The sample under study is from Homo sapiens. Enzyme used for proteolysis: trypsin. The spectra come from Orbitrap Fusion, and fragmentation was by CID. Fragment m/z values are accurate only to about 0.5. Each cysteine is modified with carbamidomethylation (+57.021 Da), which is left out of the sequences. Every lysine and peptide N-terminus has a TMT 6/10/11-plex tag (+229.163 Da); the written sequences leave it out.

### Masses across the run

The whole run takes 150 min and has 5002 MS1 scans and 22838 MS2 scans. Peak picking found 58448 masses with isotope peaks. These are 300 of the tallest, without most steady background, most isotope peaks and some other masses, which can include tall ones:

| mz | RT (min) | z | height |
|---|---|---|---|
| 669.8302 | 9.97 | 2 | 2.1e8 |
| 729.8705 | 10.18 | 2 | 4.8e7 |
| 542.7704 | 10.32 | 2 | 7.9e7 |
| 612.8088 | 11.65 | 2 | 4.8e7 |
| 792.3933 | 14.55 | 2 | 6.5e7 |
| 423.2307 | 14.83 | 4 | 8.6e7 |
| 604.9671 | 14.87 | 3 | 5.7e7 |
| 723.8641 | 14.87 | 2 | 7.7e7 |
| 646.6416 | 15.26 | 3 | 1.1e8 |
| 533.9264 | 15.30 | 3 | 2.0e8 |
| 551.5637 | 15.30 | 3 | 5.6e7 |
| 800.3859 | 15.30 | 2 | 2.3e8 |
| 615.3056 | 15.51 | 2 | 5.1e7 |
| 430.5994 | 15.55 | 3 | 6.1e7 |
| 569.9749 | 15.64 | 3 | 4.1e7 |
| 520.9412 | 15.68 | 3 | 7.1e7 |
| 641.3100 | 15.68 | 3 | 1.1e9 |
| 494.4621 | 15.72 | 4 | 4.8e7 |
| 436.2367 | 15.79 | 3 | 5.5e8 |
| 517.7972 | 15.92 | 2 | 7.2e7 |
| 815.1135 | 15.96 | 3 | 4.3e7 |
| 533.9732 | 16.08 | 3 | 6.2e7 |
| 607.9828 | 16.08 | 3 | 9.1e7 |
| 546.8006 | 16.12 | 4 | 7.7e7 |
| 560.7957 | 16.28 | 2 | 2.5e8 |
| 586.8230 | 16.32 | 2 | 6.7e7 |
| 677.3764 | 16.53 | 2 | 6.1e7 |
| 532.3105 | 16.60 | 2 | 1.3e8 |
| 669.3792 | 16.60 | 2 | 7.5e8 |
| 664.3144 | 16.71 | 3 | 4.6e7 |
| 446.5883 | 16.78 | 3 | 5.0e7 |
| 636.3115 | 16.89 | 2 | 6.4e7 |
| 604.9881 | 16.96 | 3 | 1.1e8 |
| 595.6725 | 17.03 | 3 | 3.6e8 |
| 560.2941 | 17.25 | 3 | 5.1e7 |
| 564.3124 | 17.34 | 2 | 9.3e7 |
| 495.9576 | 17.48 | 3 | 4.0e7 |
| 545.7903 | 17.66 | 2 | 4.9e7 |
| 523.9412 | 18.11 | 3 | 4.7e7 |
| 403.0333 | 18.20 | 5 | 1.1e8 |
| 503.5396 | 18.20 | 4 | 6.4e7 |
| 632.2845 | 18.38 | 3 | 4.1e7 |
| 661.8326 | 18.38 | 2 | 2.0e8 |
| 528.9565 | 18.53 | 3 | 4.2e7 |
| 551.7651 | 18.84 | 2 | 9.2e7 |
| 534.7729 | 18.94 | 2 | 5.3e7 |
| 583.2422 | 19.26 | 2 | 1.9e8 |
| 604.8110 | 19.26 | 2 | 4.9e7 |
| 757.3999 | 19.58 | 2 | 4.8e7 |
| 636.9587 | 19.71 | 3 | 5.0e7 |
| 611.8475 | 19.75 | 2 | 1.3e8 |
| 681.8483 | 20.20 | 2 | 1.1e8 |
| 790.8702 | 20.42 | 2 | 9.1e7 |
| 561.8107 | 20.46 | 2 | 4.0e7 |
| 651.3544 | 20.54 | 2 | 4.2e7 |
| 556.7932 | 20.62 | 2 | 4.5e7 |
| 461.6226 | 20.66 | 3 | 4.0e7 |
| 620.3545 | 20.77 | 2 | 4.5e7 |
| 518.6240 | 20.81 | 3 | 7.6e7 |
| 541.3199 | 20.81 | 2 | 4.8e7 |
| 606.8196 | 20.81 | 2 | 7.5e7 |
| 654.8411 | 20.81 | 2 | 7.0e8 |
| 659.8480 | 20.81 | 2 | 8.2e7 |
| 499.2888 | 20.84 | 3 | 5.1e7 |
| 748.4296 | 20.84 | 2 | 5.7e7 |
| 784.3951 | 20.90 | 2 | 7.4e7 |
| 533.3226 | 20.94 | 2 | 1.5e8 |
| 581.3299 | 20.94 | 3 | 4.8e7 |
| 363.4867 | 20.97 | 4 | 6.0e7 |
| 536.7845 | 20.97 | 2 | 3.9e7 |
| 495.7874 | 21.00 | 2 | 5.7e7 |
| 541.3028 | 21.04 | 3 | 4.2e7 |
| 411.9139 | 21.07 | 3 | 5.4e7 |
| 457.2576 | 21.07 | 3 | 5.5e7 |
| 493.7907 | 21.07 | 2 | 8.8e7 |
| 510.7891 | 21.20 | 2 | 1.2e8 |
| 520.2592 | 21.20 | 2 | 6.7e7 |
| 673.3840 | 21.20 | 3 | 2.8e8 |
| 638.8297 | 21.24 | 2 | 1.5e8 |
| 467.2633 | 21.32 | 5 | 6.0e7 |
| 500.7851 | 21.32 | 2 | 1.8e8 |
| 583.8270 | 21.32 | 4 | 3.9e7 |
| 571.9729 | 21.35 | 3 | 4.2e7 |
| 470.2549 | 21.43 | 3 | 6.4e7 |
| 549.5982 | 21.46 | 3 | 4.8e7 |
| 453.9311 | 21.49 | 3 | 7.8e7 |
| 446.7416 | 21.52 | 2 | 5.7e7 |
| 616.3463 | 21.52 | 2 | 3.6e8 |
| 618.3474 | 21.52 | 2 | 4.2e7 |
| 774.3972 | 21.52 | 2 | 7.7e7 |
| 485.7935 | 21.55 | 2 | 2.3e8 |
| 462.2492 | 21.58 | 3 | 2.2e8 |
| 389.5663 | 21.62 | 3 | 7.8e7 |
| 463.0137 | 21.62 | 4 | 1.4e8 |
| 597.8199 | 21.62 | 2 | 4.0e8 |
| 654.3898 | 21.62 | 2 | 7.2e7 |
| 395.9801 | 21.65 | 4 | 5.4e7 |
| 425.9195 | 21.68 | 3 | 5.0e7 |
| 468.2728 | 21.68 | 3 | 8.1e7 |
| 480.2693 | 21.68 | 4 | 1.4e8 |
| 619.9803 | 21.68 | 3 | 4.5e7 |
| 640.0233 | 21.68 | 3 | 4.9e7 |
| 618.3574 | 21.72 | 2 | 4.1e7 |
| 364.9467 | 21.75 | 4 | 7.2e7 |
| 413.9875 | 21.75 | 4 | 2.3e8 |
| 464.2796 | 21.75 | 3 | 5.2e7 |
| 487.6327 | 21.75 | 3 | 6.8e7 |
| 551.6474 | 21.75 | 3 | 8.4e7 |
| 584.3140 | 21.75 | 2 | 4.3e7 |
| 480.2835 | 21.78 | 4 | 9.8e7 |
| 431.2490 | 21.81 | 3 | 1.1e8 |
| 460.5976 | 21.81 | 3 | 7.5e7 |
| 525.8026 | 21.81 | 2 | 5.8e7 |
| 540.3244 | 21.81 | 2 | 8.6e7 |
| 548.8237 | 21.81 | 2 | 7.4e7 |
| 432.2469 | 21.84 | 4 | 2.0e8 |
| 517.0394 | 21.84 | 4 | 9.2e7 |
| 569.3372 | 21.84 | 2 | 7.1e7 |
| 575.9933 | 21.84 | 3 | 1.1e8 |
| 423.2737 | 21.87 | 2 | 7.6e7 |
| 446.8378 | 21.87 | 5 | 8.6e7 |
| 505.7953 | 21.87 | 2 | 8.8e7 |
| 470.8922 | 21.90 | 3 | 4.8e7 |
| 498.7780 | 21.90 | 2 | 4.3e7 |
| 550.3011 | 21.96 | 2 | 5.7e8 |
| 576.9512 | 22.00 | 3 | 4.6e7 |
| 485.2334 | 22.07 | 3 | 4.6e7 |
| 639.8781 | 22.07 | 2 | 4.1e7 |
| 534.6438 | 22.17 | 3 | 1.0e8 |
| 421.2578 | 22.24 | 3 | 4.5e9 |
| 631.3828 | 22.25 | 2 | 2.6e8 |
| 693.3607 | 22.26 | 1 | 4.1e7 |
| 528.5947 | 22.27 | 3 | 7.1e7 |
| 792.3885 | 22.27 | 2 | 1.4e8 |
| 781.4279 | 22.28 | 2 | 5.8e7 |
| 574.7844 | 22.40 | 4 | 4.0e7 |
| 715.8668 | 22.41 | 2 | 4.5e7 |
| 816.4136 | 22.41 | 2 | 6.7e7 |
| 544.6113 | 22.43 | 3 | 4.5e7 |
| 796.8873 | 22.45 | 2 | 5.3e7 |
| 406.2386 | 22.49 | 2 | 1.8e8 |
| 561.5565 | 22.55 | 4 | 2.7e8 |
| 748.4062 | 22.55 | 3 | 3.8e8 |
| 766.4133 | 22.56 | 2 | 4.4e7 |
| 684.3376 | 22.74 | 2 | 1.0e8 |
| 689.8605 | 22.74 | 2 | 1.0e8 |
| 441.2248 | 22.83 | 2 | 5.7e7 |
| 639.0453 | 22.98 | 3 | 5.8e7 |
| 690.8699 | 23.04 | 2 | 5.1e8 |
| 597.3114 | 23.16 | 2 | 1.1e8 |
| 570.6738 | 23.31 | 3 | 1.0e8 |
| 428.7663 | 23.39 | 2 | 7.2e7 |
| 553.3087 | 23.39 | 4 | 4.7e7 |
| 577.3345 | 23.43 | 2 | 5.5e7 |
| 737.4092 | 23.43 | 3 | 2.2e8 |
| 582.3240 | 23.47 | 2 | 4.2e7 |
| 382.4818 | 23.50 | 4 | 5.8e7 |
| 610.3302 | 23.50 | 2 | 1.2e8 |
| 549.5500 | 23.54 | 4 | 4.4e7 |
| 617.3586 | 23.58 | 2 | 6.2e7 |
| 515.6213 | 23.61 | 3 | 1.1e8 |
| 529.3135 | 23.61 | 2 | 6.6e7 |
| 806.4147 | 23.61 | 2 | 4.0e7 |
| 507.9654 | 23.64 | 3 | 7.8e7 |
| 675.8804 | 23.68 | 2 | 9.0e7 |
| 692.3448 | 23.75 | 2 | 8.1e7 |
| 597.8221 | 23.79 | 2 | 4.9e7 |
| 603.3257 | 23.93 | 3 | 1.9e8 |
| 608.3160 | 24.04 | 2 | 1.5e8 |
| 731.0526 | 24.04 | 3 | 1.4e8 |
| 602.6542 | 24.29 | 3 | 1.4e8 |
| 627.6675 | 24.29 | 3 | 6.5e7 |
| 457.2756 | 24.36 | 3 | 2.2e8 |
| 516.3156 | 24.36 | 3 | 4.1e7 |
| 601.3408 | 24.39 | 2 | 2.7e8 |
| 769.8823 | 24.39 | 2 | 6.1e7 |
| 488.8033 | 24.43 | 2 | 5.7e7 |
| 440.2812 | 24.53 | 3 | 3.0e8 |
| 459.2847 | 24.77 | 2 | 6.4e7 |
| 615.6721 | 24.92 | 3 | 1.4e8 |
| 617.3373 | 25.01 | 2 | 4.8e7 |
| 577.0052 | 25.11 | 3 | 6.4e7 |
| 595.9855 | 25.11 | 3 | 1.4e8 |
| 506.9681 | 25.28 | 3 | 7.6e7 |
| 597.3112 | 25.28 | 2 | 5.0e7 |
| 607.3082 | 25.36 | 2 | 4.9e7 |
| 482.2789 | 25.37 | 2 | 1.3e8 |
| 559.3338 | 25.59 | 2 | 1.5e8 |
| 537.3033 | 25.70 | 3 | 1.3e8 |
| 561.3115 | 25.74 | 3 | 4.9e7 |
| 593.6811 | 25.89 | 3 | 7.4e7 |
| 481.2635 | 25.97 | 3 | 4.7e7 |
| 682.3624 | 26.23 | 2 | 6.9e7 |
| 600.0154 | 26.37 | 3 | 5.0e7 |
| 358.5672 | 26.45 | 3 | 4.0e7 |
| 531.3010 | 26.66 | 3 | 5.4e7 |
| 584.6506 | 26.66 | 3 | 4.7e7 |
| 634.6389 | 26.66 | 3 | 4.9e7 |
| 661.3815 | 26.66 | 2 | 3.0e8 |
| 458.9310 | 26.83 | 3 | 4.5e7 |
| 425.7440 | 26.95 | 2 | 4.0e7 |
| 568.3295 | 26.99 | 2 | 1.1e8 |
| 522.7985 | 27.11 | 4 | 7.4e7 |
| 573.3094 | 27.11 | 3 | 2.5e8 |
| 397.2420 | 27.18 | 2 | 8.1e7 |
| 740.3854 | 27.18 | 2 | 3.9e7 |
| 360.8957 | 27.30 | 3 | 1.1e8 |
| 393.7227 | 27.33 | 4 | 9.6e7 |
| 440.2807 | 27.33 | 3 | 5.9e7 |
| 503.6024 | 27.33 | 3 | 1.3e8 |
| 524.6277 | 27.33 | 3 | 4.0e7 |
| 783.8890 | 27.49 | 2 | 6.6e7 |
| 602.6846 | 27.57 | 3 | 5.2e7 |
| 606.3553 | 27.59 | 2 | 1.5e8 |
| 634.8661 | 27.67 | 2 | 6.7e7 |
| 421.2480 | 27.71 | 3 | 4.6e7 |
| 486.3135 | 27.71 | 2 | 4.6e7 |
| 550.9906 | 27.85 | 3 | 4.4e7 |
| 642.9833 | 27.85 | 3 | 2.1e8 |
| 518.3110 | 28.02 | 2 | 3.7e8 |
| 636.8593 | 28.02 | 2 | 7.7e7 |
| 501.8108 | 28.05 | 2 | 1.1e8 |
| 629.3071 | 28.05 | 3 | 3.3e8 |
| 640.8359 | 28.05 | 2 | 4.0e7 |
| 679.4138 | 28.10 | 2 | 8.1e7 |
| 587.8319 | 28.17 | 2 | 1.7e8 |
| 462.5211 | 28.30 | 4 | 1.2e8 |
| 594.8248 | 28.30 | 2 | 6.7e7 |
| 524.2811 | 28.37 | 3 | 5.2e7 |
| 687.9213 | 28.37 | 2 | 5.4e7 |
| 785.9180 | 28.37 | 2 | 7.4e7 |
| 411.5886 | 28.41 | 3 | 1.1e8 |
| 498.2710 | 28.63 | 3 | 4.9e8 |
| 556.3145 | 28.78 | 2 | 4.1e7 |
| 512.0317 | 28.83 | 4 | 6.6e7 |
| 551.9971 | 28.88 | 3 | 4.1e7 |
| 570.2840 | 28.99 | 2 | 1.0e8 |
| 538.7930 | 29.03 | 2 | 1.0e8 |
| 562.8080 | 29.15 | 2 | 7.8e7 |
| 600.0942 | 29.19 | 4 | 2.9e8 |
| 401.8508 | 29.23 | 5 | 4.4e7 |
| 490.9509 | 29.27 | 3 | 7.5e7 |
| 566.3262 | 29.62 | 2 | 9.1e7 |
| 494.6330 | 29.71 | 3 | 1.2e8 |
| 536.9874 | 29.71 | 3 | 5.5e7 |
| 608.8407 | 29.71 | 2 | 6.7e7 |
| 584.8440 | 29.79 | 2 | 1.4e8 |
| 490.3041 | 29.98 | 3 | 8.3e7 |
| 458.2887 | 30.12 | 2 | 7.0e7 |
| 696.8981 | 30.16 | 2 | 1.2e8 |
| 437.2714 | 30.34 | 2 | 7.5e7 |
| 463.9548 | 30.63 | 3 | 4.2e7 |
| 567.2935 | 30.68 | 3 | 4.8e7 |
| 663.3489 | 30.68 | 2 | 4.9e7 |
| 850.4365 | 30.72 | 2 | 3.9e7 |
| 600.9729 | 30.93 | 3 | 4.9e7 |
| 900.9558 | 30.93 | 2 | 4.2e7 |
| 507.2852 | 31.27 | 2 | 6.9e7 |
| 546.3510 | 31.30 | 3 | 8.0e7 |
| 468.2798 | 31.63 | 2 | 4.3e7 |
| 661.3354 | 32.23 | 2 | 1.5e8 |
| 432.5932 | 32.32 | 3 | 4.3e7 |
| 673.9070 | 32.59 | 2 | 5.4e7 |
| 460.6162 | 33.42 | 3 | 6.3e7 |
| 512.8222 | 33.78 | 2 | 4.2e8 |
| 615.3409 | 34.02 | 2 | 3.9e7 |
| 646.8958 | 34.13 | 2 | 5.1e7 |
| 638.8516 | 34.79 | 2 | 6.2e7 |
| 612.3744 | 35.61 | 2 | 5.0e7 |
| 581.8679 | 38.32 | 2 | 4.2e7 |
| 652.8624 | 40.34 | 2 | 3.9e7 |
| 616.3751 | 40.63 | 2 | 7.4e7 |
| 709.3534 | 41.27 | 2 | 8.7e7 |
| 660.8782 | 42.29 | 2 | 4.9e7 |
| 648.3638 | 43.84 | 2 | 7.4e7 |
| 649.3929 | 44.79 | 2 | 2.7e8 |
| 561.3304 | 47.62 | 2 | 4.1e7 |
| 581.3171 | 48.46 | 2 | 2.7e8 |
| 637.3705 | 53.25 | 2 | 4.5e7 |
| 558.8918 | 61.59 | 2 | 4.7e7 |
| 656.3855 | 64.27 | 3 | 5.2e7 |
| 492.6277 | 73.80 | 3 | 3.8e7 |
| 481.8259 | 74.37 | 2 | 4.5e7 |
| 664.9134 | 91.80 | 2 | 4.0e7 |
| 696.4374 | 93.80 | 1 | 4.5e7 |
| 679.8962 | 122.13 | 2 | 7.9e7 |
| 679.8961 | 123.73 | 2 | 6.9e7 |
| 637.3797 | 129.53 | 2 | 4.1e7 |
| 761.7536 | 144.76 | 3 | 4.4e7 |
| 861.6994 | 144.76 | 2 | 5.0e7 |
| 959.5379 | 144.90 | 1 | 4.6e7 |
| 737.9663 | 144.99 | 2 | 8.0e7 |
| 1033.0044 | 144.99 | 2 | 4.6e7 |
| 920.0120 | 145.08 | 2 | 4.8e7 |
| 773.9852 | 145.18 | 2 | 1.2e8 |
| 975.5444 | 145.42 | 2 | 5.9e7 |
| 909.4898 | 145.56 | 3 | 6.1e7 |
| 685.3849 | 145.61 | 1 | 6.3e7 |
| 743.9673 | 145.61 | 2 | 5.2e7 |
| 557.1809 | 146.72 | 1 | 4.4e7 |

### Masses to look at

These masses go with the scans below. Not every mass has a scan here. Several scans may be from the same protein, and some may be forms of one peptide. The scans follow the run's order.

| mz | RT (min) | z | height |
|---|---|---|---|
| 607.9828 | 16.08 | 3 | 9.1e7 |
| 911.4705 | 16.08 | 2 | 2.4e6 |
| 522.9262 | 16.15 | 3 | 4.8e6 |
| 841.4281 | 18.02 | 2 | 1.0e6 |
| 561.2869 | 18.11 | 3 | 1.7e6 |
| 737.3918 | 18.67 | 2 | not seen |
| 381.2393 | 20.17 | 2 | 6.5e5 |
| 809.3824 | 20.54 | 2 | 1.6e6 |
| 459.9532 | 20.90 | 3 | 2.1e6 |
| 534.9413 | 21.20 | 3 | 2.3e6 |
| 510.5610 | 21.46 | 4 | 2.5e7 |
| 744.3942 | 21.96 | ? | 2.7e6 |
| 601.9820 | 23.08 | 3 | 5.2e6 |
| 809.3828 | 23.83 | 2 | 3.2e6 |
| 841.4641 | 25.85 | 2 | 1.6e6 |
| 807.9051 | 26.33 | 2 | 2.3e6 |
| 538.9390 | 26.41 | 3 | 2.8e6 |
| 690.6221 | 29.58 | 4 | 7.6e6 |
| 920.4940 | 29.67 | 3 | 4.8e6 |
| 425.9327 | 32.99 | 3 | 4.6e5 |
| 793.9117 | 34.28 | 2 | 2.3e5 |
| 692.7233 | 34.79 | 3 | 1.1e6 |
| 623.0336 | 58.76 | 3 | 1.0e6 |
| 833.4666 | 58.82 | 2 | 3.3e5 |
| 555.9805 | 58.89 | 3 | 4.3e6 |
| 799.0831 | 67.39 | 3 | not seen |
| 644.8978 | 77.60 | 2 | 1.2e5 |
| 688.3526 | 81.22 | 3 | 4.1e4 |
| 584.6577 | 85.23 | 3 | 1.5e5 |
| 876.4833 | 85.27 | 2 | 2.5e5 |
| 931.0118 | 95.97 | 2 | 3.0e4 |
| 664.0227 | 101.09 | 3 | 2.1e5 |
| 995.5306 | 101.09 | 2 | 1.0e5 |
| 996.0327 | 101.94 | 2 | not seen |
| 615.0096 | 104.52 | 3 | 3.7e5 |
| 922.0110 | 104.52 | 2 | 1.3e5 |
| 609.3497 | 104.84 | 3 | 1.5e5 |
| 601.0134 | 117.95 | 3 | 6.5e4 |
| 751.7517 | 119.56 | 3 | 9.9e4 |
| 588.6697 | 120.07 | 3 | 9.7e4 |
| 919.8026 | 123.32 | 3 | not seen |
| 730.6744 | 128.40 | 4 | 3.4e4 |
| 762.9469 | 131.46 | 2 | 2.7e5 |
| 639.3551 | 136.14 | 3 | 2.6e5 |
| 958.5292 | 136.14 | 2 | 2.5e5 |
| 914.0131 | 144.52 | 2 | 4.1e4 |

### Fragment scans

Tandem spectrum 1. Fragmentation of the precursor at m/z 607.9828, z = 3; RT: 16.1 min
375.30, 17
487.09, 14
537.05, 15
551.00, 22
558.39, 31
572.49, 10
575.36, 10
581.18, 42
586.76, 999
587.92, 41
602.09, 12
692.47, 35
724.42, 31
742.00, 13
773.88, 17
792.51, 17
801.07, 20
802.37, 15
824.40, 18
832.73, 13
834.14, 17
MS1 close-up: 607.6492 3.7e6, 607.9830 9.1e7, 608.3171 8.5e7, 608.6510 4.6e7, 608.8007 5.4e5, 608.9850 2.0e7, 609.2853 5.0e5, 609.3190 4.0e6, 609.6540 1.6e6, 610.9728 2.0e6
Proposed peptides:
- ERESLQQM[Oxidation]AEVTR	90%
From: Glucosidase 2 subunit beta (PRKCSH, P14314)
Fragment ions:
mz,ion
551.00,b7^2
558.39,y5-17
724.42,b10^2

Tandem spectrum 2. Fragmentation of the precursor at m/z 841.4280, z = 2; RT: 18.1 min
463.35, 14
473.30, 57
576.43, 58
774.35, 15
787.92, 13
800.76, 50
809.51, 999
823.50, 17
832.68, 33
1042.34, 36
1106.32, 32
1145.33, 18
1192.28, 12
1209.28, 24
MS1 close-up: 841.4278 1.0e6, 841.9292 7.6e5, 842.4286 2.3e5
Proposed peptides:
- GADQNEM[Oxidation]DISK	90%
From: Nucleosome-remodeling factor subunit BPTF (BPTF, Q12830)
Fragment ions:
mz,ion
463.35,y2
473.30,b3
576.43,y3
832.68,p-18^2
1106.32,b8

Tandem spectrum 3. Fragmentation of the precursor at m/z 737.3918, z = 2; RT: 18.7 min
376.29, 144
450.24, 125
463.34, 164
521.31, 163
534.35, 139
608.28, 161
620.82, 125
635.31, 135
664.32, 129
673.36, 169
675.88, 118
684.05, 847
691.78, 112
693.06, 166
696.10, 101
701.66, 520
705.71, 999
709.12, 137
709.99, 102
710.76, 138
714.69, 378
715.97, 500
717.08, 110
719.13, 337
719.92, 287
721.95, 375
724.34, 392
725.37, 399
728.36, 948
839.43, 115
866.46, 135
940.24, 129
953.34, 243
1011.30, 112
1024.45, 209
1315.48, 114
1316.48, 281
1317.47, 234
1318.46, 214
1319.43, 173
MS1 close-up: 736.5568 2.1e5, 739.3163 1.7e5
Proposed peptides:
- GYASCATASK	99%
From: Slit homolog 3 protein (SLIT3, O75094)
Fragment ions:
mz,ion
376.29,y1
450.24,b2
463.34,y2
521.31,b3
534.35,y3
608.28,b4
635.31,y4
728.36,p-18^2
839.43,b6
866.46,y6
1024.45,y8

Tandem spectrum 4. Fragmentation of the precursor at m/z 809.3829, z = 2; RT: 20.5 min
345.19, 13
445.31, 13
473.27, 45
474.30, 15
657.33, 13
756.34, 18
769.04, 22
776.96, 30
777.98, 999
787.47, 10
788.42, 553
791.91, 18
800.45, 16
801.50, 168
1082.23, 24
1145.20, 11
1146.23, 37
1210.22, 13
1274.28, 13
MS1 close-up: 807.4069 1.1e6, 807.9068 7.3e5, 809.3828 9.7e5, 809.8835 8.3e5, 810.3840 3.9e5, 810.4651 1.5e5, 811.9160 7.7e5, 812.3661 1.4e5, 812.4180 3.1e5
Proposed peptides:
- DGAPSPM[Oxidation]MPNEAR	50%
- DGAPSPMM[Oxidation]PNEAR	35%
From: DNA-directed RNA polymerase II subunit RPB2 (POLR2B, P30876)
Fragment ions (first sequence):
mz,ion
345.19,b1
473.27,b3
474.30,b3 13C
657.33,b5

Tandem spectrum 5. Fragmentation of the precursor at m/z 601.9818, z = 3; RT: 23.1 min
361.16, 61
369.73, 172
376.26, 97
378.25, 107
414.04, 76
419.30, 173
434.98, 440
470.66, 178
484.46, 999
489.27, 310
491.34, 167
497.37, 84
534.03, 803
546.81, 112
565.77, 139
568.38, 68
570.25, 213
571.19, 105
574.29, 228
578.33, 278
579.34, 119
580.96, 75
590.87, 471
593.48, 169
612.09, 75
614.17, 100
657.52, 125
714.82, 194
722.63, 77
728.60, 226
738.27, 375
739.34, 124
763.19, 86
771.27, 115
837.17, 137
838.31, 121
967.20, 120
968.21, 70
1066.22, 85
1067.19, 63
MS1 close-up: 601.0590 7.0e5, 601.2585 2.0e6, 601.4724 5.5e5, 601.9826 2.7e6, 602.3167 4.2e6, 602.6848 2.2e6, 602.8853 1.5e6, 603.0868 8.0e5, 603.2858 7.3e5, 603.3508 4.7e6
Proposed peptides:
- HTEDVGVVCSDK	99%
From: Lysyl oxidase homolog 2 (LOXL2, Q9Y4K0)
Fragment ions:
mz,ion
369.73,y4^2
376.26,y1
419.30,y5^2
434.98,b6^2
484.46,b7^2
491.34,y2
497.37,y7^2
534.03,b8^2
546.81,y8^2
578.33,y3
579.34,y3 13C
614.17,b9^2
657.52,b10^2
714.82,b11^2
738.27,y4
739.34,y4 13C
837.17,y5

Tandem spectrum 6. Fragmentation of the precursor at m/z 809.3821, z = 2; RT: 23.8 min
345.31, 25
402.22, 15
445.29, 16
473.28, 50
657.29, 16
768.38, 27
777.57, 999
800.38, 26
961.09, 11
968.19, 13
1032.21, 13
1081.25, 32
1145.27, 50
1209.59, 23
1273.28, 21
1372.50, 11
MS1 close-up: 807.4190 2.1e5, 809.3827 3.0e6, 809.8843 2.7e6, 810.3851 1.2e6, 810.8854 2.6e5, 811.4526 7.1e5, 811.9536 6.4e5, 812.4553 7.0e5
Proposed peptides:
- DGAPSPM[Oxidation]MPNEAR	50%
- DGAPSPMM[Oxidation]PNEAR	40%
From: DNA-directed RNA polymerase II subunit RPB2 (POLR2B, P30876)
Fragment ions (first sequence):
mz,ion
345.31,b1
402.22,b2
445.29,a3
473.28,b3
657.29,b5
800.38,p-18^2
1145.27,y10
1273.28,y12
1372.50,b11

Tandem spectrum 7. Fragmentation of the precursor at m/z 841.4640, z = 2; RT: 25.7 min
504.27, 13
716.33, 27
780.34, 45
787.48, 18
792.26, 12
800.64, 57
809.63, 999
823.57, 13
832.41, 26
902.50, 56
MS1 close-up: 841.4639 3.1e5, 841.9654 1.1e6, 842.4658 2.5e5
Proposed peptides:
- SLKDM[Oxidation]EESIR	90%
From: Glucosidase 2 subunit beta (PRKCSH, P14314)
Fragment ions:
mz,ion
504.27,y4
780.34,y6
787.48,b3
832.41,p-18^2
902.50,b4

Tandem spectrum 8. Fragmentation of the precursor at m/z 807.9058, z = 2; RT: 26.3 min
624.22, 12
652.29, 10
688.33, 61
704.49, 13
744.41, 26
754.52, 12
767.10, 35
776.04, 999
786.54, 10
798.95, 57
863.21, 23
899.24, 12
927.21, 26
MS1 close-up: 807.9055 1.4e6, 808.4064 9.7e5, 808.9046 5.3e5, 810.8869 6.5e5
Proposed peptides:
- DCFM[Oxidation]QPGGTK	90%
From: Zinc finger CCHC domain-containing protein 17 (ZCCHC17, Q9NP64)
Fragment ions:
mz,ion
688.33,y5
927.21,b5

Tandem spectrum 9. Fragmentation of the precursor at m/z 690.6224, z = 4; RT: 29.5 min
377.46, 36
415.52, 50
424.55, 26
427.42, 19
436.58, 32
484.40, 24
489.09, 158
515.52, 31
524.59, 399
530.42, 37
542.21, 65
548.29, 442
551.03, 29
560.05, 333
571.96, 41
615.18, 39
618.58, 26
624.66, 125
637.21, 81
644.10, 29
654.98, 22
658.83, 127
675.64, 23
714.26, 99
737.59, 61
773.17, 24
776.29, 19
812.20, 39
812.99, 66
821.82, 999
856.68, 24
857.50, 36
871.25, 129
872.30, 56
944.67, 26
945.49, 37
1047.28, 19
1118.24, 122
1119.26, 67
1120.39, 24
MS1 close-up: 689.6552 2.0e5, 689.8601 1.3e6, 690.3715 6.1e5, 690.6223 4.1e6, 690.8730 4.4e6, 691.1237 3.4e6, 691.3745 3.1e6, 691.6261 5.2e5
Proposed peptides:
- GEGTTTAEAAPATGSKPDEPGK	90%
From: Neuromodulin (GAP43, P17677)
Fragment ions:
mz,ion
489.09,b8^2
548.29,y12^3
714.26,b14-18^2 or b14-17^2
776.29,b6
821.82,y12^2
871.25,y6
872.30,y6 13C
1047.28,b9
1118.24,b10
1119.26,b10 13C

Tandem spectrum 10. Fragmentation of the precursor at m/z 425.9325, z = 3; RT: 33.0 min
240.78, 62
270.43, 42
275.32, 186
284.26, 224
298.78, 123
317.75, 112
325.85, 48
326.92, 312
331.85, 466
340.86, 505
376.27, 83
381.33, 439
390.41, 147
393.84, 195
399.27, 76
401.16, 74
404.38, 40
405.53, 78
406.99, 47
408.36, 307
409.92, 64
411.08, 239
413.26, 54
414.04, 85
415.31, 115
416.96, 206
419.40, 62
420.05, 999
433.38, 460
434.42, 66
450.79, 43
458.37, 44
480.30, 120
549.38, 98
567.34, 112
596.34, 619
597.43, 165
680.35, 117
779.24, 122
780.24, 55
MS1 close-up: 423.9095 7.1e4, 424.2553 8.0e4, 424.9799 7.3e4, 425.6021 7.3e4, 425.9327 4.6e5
Proposed peptides:
- IHSLYGK	98%
From: Nuclear exosome regulator NRDE2 (NRDE2, Q9H7Z3)
Fragment ions:
mz,ion
240.78,b2^2
284.26,b3^2
298.78,y3^2
331.85,b4-18^2
340.86,b4^2
376.27,y1
413.26,b5-18^2
415.31,y2-18
420.05,p-18^3
433.38,y2
434.42,y2 13C
450.79,b6^2
458.37,y6-18^2
480.30,b2
549.38,b3-18
567.34,b3
596.34,y3
597.43,y3 13C
680.35,b4

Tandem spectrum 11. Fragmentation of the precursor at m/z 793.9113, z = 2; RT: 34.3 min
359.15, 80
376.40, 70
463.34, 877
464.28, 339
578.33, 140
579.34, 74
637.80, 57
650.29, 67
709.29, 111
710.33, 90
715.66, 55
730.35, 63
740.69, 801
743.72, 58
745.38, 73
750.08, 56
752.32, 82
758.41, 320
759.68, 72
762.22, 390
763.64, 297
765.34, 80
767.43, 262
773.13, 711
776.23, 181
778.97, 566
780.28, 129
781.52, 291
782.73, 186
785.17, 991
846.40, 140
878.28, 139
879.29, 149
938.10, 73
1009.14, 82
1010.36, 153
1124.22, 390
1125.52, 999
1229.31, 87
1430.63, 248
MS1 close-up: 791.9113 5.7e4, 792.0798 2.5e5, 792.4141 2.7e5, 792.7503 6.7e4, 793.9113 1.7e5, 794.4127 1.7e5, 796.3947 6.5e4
Proposed peptides:
- EYQEVMN[Deamidated]SK	99%
From: Keratin, type II cuticular Hb3 (KRT83, P78385) (or a close relative), a common contaminant
Fragment ions:
mz,ion
376.40,y1
463.34,y2
464.28,y2 13C
578.33,y3
650.29,b3
709.29,y4
762.22,b4-17
785.17,p-18^2
878.28,b5
1009.14,b6
1124.22,b7

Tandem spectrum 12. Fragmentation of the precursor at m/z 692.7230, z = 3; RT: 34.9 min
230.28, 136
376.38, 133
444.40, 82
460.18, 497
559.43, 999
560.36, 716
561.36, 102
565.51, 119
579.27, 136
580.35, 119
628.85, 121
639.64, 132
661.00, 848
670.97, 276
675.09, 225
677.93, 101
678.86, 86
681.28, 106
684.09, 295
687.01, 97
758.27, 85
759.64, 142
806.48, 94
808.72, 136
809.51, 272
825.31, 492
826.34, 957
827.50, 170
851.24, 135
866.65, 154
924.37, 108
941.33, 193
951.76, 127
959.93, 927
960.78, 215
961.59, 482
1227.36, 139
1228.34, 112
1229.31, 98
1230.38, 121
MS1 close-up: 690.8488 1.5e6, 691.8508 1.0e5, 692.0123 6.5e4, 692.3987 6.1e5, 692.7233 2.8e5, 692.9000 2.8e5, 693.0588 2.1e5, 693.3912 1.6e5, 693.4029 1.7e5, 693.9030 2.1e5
Proposed peptides:
- DDVQAAEAEANKK	99%
From: Neuromodulin (GAP43, P17677)
Fragment ions:
mz,ion
376.38,y1
460.18,b2 or y4^2
559.43,b3
758.27,b5
759.64,y10^2
851.24,b12^2
866.65,y12^2

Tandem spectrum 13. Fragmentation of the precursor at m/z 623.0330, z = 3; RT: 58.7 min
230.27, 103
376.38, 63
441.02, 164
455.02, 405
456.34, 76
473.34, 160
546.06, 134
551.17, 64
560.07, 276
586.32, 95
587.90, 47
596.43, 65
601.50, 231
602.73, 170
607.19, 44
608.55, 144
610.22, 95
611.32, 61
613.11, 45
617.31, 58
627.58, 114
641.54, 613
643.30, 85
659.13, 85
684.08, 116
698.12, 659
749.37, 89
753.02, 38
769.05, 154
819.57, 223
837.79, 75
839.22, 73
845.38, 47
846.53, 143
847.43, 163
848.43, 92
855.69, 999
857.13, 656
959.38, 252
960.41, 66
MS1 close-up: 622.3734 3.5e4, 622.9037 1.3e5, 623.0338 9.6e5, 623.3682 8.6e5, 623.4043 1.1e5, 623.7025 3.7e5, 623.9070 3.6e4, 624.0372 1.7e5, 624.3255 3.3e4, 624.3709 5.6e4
Proposed peptides:
- TGYKPLYIPSNR	99%
From: Glucosidase 2 subunit beta (PRKCSH, P14314)
Fragment ions:
mz,ion
376.38,y3
455.02,b4^2
456.34,y4-17
473.34,y4
560.07,b6^2
586.32,y5
617.31,p-18^3
641.54,b7^2
659.13,y9^2
698.12,b8^2
749.37,y6
769.05,y11^2
845.38,y7-17
847.43,b11^2
959.38,y8
960.41,y8 13C

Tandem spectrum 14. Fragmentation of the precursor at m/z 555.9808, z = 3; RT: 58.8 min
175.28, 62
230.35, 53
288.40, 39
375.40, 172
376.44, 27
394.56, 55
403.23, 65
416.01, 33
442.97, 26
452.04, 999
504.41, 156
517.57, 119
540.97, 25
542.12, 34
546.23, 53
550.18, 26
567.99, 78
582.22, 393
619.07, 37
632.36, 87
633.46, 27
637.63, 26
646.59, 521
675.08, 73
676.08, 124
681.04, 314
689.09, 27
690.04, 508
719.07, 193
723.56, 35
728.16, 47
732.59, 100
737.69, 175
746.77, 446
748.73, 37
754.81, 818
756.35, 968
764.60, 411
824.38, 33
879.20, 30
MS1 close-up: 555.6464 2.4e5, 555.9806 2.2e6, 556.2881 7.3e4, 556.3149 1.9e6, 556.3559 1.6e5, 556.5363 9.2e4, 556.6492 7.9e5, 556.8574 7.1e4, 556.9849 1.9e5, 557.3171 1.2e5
Proposed peptides:
- SLKDMEESIR	99%
From: Glucosidase 2 subunit beta (PRKCSH, P14314)
Fragment ions:
mz,ion
175.28,y1
288.40,y2
375.40,y3
376.44,y3 13C
394.56,b3^2
452.04,b4^2
504.41,y4
517.57,b5^2
550.18,p-18^3
582.22,b6^2
619.07,y8^2
637.63,b7-18^2
646.59,b7^2
681.04,b8-18^2
690.04,b8^2
737.69,b9-18^2
746.77,b9^2
764.60,y6

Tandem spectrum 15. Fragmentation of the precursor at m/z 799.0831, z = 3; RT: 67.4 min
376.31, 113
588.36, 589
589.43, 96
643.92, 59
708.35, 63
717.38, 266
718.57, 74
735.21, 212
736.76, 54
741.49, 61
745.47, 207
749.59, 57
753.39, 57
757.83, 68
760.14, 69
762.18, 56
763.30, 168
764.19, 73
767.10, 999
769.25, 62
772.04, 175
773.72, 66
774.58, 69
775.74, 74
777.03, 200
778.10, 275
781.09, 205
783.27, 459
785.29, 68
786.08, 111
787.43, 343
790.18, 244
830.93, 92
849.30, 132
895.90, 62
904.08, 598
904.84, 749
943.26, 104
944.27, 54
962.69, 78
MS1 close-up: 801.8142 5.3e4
Proposed peptides:
- TPQQTSASQQM[Oxidation]LNFPDK	99%
From: SWI/SNF complex subunit SMARCC2 (SMARCC2, Q8TAQ2)
Fragment ions:
mz,ion
376.31,y1
588.36,y3
589.43,y3 13C
643.92,b10^2
708.35,b11-18^2
717.38,b11^2 or y4-18
735.21,y4
753.39,y11-18^2
773.72,b12^2
785.29,b5
830.93,b13^2
849.30,y5
904.84,b14^2
943.26,b7
944.27,b7 13C

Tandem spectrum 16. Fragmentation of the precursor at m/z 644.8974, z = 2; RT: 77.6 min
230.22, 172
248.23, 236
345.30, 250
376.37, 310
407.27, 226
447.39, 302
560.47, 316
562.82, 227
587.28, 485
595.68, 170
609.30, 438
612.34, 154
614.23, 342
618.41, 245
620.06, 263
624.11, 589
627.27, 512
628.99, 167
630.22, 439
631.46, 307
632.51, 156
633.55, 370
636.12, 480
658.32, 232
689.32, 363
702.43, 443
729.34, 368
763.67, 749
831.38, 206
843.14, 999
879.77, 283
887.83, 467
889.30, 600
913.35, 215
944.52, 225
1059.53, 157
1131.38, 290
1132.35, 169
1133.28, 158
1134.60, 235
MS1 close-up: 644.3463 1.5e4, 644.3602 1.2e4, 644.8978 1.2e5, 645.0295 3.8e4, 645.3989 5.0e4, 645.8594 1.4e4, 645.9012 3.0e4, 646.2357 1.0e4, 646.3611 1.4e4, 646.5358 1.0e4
Proposed peptides:
- DLEAALAK	99%
From: Fidgetin-like protein 2 (FIGNL2, A6NMB9)
Fragment ions:
mz,ion
345.30,b1
376.37,y1
407.27,y6-18^2
447.39,y2
560.47,y3
587.28,b3
631.46,y4
632.51,y4 13C
636.12,p-18^2
658.32,b4
702.43,y5
729.34,b5
831.38,y6
913.35,b7
944.52,y7

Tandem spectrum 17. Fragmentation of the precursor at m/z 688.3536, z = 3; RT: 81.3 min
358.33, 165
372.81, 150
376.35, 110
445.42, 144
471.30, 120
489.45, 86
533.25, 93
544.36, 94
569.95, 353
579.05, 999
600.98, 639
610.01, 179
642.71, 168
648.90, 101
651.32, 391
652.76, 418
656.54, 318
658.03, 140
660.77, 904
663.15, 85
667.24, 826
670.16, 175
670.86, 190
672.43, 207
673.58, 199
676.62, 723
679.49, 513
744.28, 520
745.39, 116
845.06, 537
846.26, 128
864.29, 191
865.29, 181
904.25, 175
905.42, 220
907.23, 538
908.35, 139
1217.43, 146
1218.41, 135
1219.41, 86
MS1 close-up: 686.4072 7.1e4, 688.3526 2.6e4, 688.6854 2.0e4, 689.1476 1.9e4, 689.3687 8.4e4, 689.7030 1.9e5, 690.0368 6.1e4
Proposed peptides:
- GM[Oxidation]IDGSTPTITPNPNFR	90%
From: Midasin (MDN1, Q9NU22)
Fragment ions:
mz,ion
372.81,y6^2
533.25,y4
544.36,b9-18^2
579.05,y10^2
600.98,b10-18^2
610.01,b10^2
651.32,b11-18^2
660.77,b11^2
744.28,y6
745.39,y6 13C
845.06,y7
907.23,b7
908.35,b7 13C

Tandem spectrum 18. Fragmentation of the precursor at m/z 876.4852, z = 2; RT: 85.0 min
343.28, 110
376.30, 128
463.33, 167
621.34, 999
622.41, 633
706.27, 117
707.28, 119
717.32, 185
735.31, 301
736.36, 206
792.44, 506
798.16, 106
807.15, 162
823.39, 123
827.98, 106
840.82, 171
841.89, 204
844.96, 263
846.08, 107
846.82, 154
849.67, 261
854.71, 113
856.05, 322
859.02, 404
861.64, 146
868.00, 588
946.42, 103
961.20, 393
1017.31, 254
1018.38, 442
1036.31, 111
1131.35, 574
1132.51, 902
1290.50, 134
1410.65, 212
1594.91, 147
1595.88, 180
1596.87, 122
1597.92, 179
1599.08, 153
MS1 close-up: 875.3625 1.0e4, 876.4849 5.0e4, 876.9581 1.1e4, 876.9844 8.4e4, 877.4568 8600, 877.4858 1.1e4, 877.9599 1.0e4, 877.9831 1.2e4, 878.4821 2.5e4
Proposed peptides:
- LYDNPLTNESK	99%
From: N-alpha-acetyltransferase 16, NatA auxiliary subunit (NAA16, Q6N069)
Fragment ions:
mz,ion
343.28,b1
376.30,y1
463.33,y2
621.34,b3
706.27,y4
707.28,a4
717.32,b4-18
735.31,b4
807.15,y5
1017.31,y7
1131.35,y8

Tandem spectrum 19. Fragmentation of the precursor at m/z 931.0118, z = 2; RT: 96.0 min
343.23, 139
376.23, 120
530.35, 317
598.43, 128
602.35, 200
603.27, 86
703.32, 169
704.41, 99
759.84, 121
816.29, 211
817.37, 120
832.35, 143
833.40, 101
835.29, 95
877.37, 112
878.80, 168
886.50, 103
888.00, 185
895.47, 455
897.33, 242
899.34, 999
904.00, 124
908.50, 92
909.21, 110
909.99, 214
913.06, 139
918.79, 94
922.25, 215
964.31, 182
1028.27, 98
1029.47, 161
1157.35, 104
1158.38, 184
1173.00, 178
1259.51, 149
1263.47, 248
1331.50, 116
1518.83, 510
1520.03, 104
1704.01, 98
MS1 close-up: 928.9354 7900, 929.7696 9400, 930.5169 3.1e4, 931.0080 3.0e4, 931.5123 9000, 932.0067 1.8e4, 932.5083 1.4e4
Proposed peptides:
- LPSAPSDEASFPGK	90%
From: FHF complex subunit HOOK-interacting protein 2B (FHIP2B, Q86V87)
Fragment ions:
mz,ion
343.23,b1
376.23,y1
530.35,y3
598.43,b4
759.84,y13^2
835.29,y6
897.33,b7
922.25,p-18^2
964.31,y7
1263.47,y10
1331.50,b11
1518.83,y13
1520.03,y13 13C

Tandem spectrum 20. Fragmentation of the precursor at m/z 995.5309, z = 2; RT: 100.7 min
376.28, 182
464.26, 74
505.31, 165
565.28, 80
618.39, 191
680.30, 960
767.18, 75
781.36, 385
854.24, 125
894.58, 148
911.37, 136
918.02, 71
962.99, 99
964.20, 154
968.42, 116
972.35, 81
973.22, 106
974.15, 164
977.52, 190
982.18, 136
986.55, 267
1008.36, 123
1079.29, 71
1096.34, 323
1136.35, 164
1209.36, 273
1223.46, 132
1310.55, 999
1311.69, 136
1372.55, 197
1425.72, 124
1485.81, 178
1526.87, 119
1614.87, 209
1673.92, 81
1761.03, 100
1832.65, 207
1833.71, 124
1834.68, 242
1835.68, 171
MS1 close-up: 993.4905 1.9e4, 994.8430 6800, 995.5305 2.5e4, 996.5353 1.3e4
Proposed peptides:
- SFTDSSGANIYLEK	99%
From: Meteorin-like protein (METRNL, Q641Q3)
Fragment ions:
mz,ion
376.28,y1
464.26,b2
505.31,y2
565.28,b3
618.39,y3
680.30,b4
767.18,b5
781.36,y4
854.24,b6
894.58,y5
911.37,b7
964.20,b8-18
982.18,b8
986.55,p-18^2
1008.36,y6
1079.29,b9-17
1096.34,b9
1136.35,y8
1209.36,b10
1223.46,y9
1310.55,y10
1311.69,y10 13C
1372.55,b11
1425.72,y11
1485.81,b12
1526.87,y12
1614.87,b13
1673.92,y13

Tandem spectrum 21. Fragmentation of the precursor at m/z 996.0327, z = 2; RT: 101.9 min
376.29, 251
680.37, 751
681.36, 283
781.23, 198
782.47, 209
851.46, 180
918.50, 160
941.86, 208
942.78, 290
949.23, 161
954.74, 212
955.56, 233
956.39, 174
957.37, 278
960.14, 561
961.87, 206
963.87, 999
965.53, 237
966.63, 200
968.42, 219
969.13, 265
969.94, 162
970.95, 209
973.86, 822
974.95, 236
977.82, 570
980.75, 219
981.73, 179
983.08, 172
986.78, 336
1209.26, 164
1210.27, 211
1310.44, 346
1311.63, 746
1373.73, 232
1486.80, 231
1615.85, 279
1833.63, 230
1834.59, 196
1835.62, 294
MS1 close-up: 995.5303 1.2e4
Proposed peptides: not identified

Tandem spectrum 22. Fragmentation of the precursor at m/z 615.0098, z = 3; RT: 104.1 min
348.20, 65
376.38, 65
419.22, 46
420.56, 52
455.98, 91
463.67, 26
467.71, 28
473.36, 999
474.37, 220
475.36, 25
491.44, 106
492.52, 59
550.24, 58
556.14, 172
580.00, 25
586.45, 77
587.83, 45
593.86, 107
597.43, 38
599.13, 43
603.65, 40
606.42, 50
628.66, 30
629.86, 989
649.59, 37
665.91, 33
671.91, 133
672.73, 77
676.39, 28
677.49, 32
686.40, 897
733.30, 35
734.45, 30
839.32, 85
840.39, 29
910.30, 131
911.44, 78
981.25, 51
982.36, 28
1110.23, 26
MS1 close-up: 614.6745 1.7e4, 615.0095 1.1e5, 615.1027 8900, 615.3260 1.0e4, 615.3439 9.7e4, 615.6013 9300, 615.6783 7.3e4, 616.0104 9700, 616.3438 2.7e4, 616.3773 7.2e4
Proposed peptides:
- SVM[Oxidation]LYAAEM[Oxidation]IPK	99%
From: Signal recognition particle 19 kDa protein (SRP19, P09132)
Fragment ions:
mz,ion
376.38,y1
455.98,b6^2
473.36,y2
474.37,y2 13C
491.44,b7^2
556.14,b8^2
586.45,y3
676.39,b4
733.30,y4
839.32,b5
840.39,b5 13C
910.30,b6
911.44,b6 13C

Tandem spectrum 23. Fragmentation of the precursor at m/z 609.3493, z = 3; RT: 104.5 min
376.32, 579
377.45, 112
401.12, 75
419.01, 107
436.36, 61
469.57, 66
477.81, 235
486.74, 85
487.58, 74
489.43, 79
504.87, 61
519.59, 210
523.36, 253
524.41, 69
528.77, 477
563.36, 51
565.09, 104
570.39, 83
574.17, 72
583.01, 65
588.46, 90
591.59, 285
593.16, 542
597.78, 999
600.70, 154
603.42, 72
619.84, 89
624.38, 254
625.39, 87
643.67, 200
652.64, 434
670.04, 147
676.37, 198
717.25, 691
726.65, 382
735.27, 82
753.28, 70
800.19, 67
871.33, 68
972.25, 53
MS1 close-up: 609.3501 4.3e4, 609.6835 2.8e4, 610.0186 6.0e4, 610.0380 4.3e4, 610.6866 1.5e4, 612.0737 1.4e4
Proposed peptides:
- LQESLATTETFK	99%
From: Long-chain fatty acid transport protein 3 (SLC27A3, Q5K4L6)
Fragment ions:
mz,ion
376.32,y1
377.45,y1 13C
436.36,b6^2
477.81,b7-18^2
486.74,b7^2
504.87,y7-18^2
523.36,y2
524.41,y2 13C
570.39,y8^2
593.16,b9-18^2
603.42,p-18^3
624.38,y3
625.39,y3 13C
652.64,b10^2
717.25,b11-18^2
753.28,y4
871.33,b6

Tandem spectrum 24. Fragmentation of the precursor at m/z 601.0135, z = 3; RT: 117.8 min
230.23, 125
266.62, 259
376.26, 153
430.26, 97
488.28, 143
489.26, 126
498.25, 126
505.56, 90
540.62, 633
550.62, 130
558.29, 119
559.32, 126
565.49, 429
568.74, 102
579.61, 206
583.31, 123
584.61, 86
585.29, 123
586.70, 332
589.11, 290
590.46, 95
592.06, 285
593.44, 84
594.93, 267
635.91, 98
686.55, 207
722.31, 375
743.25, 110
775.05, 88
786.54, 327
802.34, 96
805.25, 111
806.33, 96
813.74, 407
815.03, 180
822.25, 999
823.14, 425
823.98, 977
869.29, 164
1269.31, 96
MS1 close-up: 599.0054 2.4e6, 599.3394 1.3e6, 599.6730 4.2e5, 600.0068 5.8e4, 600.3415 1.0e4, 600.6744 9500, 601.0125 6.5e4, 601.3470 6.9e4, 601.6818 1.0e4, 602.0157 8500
Proposed peptides:
- SIYEFLSAEKR	99%
From: Sacsin (SACS, Q9NZJ4)
Fragment ions:
mz,ion
266.62,y2^2
430.26,b2
540.62,y7^2
565.49,a3
593.44,b3
686.55,y9^2
722.31,b4
743.25,y10^2
813.74,b10^2
869.29,b5

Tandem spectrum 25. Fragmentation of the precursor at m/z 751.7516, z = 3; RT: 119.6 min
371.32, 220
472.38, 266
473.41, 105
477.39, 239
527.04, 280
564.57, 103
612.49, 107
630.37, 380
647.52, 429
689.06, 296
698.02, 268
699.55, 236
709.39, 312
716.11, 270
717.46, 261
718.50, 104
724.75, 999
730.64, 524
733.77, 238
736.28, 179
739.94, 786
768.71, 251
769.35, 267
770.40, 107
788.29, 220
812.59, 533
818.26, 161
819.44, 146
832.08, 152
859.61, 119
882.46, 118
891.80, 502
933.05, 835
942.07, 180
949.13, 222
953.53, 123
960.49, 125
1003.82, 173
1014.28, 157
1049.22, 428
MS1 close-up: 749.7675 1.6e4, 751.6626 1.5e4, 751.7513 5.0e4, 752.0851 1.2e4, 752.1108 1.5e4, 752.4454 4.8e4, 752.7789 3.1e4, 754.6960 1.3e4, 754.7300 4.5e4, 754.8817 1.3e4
Proposed peptides:
- VPGNVDAAVQLTAASGTTPVR	90%
From: Sacsin (SACS, Q9NZJ4)
Fragment ions:
mz,ion
371.32,y3
472.38,y4
473.41,y4 13C
630.37,y6
647.52,b11^2
689.06,b12-18^2
698.02,b12^2
717.46,y7
718.50,y7 13C
724.75,b13-18^2
733.77,b13^2
812.59,b15^2
832.08,b16-18^2
859.61,y9
882.46,b7
891.80,b17^2
933.05,b18-18^2
942.07,b18^2
953.53,b8
960.49,y10

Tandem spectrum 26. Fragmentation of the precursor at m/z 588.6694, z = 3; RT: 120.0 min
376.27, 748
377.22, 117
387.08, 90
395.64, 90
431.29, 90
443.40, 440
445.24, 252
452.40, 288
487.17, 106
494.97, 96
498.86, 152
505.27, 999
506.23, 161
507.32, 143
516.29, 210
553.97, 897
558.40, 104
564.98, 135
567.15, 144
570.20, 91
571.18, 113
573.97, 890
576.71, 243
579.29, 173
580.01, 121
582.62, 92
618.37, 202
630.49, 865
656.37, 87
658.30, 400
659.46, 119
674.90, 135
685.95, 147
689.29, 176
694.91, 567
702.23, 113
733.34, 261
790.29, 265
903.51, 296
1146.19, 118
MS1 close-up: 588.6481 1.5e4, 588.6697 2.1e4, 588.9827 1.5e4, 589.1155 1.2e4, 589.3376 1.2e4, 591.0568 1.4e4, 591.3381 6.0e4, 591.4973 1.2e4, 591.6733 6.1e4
Proposed peptides:
- SQPFTLQDLEK	99%
From: Midasin (MDN1, Q9NU22)
Fragment ions:
mz,ion
376.27,y1
377.22,y1 13C
395.64,b5^2
431.29,y5^2
443.40,b6-18^2
445.24,b2
452.40,b6^2
505.27,y2
506.23,y2 13C
516.29,b7^2
564.98,b8-18^2
573.97,b8^2
582.62,p-18^3
618.37,y3
630.49,b9^2
685.95,b10-18^2
689.29,b4
694.91,b10^2
733.34,y4
790.29,b5
903.51,b6

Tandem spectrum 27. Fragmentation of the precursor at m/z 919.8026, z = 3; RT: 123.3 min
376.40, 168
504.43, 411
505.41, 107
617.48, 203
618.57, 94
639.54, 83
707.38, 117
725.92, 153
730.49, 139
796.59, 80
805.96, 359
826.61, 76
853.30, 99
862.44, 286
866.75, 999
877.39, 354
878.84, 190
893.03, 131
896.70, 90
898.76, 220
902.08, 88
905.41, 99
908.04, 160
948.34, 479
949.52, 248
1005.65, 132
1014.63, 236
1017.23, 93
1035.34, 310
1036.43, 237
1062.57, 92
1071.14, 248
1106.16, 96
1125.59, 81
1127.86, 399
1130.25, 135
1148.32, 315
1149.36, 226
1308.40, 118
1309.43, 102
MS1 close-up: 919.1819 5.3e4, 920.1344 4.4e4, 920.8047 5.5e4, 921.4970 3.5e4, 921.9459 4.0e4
Proposed peptides:
- Q[Deamidated]GEYGLASICNGGGGASAM[Oxidation]LIQK	30%
- QGEYGLASICN[Deamidated]GGGGASAM[Oxidation]LIQK	15%
From: Acetyl-CoA acetyltransferase, mitochondrial (ACAT1, P24752), if the peptide is right
Fragment ions (first sequence):
mz,ion
376.40,y1
504.43,y2
505.41,y2 13C
617.48,y3
618.57,y3 13C
639.54,y11^2
730.49,y4
826.61,b15^2
877.39,y5
905.41,b17^2 or y16^2
948.34,y6
1005.65,b19-18^2
1014.63,b19^2
1035.34,y7
1071.14,b20^2
1127.86,b21^2

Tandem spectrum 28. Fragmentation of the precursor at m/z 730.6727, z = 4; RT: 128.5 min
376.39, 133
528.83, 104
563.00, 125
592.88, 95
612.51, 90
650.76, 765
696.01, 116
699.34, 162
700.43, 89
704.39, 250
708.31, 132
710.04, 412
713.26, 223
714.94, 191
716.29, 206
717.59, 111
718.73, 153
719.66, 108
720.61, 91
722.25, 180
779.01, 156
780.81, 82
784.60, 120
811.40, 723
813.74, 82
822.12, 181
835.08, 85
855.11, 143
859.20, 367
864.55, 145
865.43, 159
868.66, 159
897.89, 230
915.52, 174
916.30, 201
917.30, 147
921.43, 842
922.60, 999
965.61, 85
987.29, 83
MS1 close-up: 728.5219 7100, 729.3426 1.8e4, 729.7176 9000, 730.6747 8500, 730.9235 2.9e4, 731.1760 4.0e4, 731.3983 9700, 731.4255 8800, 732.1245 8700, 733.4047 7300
Proposed peptides:
- VQLKQEDGSLCLVQFPSRK	99%
From: Signal recognition particle 19 kDa protein (SRP19, P09132)
Fragment ions:
mz,ion
376.39,y1
592.88,b6^2
650.76,b7^2
716.29,y4
779.01,b10^2
811.40,y12^2
822.12,y17^3
859.20,b11^2
868.66,y13^2
915.52,b12^2

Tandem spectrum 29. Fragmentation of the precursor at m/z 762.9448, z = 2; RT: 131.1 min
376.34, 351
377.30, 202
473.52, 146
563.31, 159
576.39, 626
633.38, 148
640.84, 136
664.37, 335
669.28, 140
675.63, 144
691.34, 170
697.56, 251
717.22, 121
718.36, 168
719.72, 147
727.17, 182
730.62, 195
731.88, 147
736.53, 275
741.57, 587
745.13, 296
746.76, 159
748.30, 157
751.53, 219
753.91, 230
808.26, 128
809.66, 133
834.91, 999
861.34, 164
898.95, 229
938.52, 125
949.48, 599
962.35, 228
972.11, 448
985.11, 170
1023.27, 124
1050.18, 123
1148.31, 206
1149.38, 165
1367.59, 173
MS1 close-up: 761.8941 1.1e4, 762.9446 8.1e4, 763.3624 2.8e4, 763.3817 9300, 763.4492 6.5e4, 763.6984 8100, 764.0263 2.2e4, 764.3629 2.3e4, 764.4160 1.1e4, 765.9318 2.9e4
Proposed peptides:
- FWTVADTVK	99%
From: Midasin (MDN1, Q9NU22)
Fragment ions:
mz,ion
376.34,y1
563.31,b2
576.39,y3
664.37,b3
691.34,y4
753.91,p-18^2
861.34,y6
949.48,b6
962.35,y7

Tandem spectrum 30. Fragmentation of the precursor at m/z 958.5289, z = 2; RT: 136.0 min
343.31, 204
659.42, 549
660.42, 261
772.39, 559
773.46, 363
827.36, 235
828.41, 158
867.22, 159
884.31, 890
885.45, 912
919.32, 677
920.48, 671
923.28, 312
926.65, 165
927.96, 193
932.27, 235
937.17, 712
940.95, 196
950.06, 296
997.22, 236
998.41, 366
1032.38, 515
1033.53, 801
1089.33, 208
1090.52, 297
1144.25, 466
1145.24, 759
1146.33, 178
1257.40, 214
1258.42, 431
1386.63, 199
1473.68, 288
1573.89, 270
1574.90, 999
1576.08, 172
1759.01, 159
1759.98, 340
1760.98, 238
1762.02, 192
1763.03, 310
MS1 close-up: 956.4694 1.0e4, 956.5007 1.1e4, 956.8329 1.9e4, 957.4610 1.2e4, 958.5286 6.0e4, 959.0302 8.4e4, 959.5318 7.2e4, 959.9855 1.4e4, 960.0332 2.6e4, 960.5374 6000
Proposed peptides:
- ITSQIFIGPTYYQR	90%
From: DNA-directed RNA polymerase II subunit RPB2 (POLR2B, P30876)
Fragment ions:
mz,ion
343.31,b1
659.42,b4
660.42,b4 13C
772.39,b5
773.46,b5 13C
827.36,y6
828.41,y6 13C
867.22,y7-17
884.31,y7
919.32,b6
997.22,y8
1032.38,b7
1089.33,b8
1144.25,y9
1257.40,y10
1573.89,y13

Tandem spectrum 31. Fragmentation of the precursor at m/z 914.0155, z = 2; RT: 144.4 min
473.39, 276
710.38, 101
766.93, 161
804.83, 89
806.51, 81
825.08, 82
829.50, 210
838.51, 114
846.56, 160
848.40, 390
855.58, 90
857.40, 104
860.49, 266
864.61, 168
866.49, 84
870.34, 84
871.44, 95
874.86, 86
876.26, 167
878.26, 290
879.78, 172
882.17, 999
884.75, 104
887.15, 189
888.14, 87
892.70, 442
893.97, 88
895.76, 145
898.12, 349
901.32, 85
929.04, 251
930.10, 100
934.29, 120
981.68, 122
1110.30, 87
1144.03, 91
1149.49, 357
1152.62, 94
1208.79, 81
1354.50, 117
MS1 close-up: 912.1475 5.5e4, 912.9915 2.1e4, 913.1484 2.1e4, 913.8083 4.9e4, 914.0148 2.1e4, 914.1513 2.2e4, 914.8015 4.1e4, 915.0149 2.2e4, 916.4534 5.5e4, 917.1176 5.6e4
Proposed peptides:
- SVM[Oxidation]LYAAEMIPK	40%
From: Signal recognition particle 19 kDa protein (SRP19, P09132), if the peptide is right
Fragment ions:
mz,ion
473.39,y2
829.50,y5-17
846.56,y5
892.70,b6-18
981.68,b7

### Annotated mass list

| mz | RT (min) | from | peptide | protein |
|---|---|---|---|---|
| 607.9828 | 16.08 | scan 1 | ERESLQQM[Oxidation]AEVTR | PRKCSH |
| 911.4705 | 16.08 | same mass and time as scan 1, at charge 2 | ERESLQQM[Oxidation]AEVTR | PRKCSH |
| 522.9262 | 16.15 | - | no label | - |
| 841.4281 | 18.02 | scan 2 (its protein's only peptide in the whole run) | GADQNEM[Oxidation]DISK | BPTF (rests on one peptide) |
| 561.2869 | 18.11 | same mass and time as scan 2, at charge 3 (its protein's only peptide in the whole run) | GADQNEM[Oxidation]DISK | BPTF (rests on one peptide) |
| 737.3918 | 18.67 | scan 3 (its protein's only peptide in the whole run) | GYASCATASK | SLIT3 (rests on one peptide) |
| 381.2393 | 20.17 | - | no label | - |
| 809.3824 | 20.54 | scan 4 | DGAPSPM[Oxidation]MPNEAR (site uncertain) | POLR2B |
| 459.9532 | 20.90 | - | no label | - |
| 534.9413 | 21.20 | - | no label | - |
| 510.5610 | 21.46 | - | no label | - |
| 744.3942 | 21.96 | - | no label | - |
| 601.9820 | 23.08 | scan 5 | HTEDVGVVCSDK | LOXL2 |
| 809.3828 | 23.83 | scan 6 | DGAPSPM[Oxidation]MPNEAR (site uncertain) | POLR2B |
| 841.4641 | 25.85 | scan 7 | SLKDM[Oxidation]EESIR | PRKCSH |
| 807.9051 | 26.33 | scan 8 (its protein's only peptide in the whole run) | DCFM[Oxidation]QPGGTK | ZCCHC17 (rests on one peptide) |
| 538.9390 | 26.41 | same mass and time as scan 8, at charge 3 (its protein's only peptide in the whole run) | DCFM[Oxidation]QPGGTK | ZCCHC17 (rests on one peptide) |
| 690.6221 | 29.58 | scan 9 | GEGTTTAEAAPATGSKPDEPGK | GAP43 |
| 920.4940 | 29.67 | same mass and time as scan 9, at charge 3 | GEGTTTAEAAPATGSKPDEPGK | GAP43 |
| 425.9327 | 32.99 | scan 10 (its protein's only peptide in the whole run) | IHSLYGK | NRDE2 (rests on one peptide) |
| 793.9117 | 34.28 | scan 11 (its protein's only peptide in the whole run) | EYQEVMN[Deamidated]SK | KRT83 (or a close relative), a contaminant (rests on one peptide) |
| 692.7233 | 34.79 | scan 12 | DDVQAAEAEANKK | GAP43 |
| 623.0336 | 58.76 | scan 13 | TGYKPLYIPSNR | PRKCSH |
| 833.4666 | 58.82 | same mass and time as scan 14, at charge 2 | SLKDMEESIR | PRKCSH |
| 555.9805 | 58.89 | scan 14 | SLKDMEESIR | PRKCSH |
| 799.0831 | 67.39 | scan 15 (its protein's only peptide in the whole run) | TPQQTSASQQM[Oxidation]LNFPDK | SMARCC2 (rests on one peptide) |
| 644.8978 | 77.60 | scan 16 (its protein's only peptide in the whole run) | DLEAALAK | FIGNL2 (rests on one peptide) |
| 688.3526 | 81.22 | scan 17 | GM[Oxidation]IDGSTPTITPNPNFR | MDN1 |
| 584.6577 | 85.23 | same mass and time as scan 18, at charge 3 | LYDNPLTNESK | NAA16 |
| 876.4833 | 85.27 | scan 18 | LYDNPLTNESK | NAA16 |
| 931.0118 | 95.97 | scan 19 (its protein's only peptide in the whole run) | LPSAPSDEASFPGK | FHIP2B (rests on one peptide) |
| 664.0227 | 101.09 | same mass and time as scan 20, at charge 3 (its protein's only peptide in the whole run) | SFTDSSGANIYLEK | METRNL (rests on one peptide) |
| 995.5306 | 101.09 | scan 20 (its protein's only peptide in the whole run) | SFTDSSGANIYLEK | METRNL (rests on one peptide) |
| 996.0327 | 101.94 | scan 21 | no label | - |
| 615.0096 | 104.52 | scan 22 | SVM[Oxidation]LYAAEM[Oxidation]IPK | SRP19 |
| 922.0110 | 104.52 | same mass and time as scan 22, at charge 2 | SVM[Oxidation]LYAAEM[Oxidation]IPK | SRP19 |
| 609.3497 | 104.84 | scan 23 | LQESLATTETFK | SLC27A3 |
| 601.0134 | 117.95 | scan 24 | SIYEFLSAEKR | SACS |
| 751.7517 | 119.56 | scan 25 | VPGNVDAAVQLTAASGTTPVR | SACS |
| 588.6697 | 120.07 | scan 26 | SQPFTLQDLEK | MDN1 |
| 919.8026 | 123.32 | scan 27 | Q[Deamidated]GEYGLASICNGGGGASAM[Oxidation]LIQK (only a guess) | ACAT1, if the peptide is right |
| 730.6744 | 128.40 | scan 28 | VQLKQEDGSLCLVQFPSRK | SRP19 |
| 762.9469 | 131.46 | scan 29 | FWTVADTVK | MDN1 |
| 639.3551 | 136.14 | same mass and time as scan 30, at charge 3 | ITSQIFIGPTYYQR | POLR2B |
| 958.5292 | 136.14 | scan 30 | ITSQIFIGPTYYQR | POLR2B |
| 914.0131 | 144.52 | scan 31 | SVM[Oxidation]LYAAEMIPK (only a guess) | SRP19, if the peptide is right |

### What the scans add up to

- Scans 1, 7, 13 and 14: 3 peptides of Glucosidase 2 subunit beta (PRKCSH, P14314). These scans cover residues 80-91, 123-135 and 383-392 of its 528 residues.
- Scans 4, 6 and 30: 2 peptides of DNA-directed RNA polymerase II subunit RPB2 (POLR2B, P30876). These scans cover residues 102-114 and 1037-1050 of its 1174 residues.
- Scans 9 and 12: 2 peptides of Neuromodulin (GAP43, P17677). These scans cover residues 57-69 and 82-103 of its 238 residues.
- Scans 17, 26 and 29: 3 peptides of Midasin (MDN1, Q9NU22). These scans cover residues 2271-2287, 2478-2488 and 2727-2735 of its 5596 residues.
- Scans 22 and 28: 2 peptides of Signal recognition particle 19 kDa protein (SRP19, P09132). These scans cover residues 84-114 of its 144 residues. Scan 31 may belong here too.
- Scans 24 and 25: 2 peptides of Sacsin (SACS, Q9NZJ4). These scans cover residues 604-624 and 3775-3785 of its 4579 residues.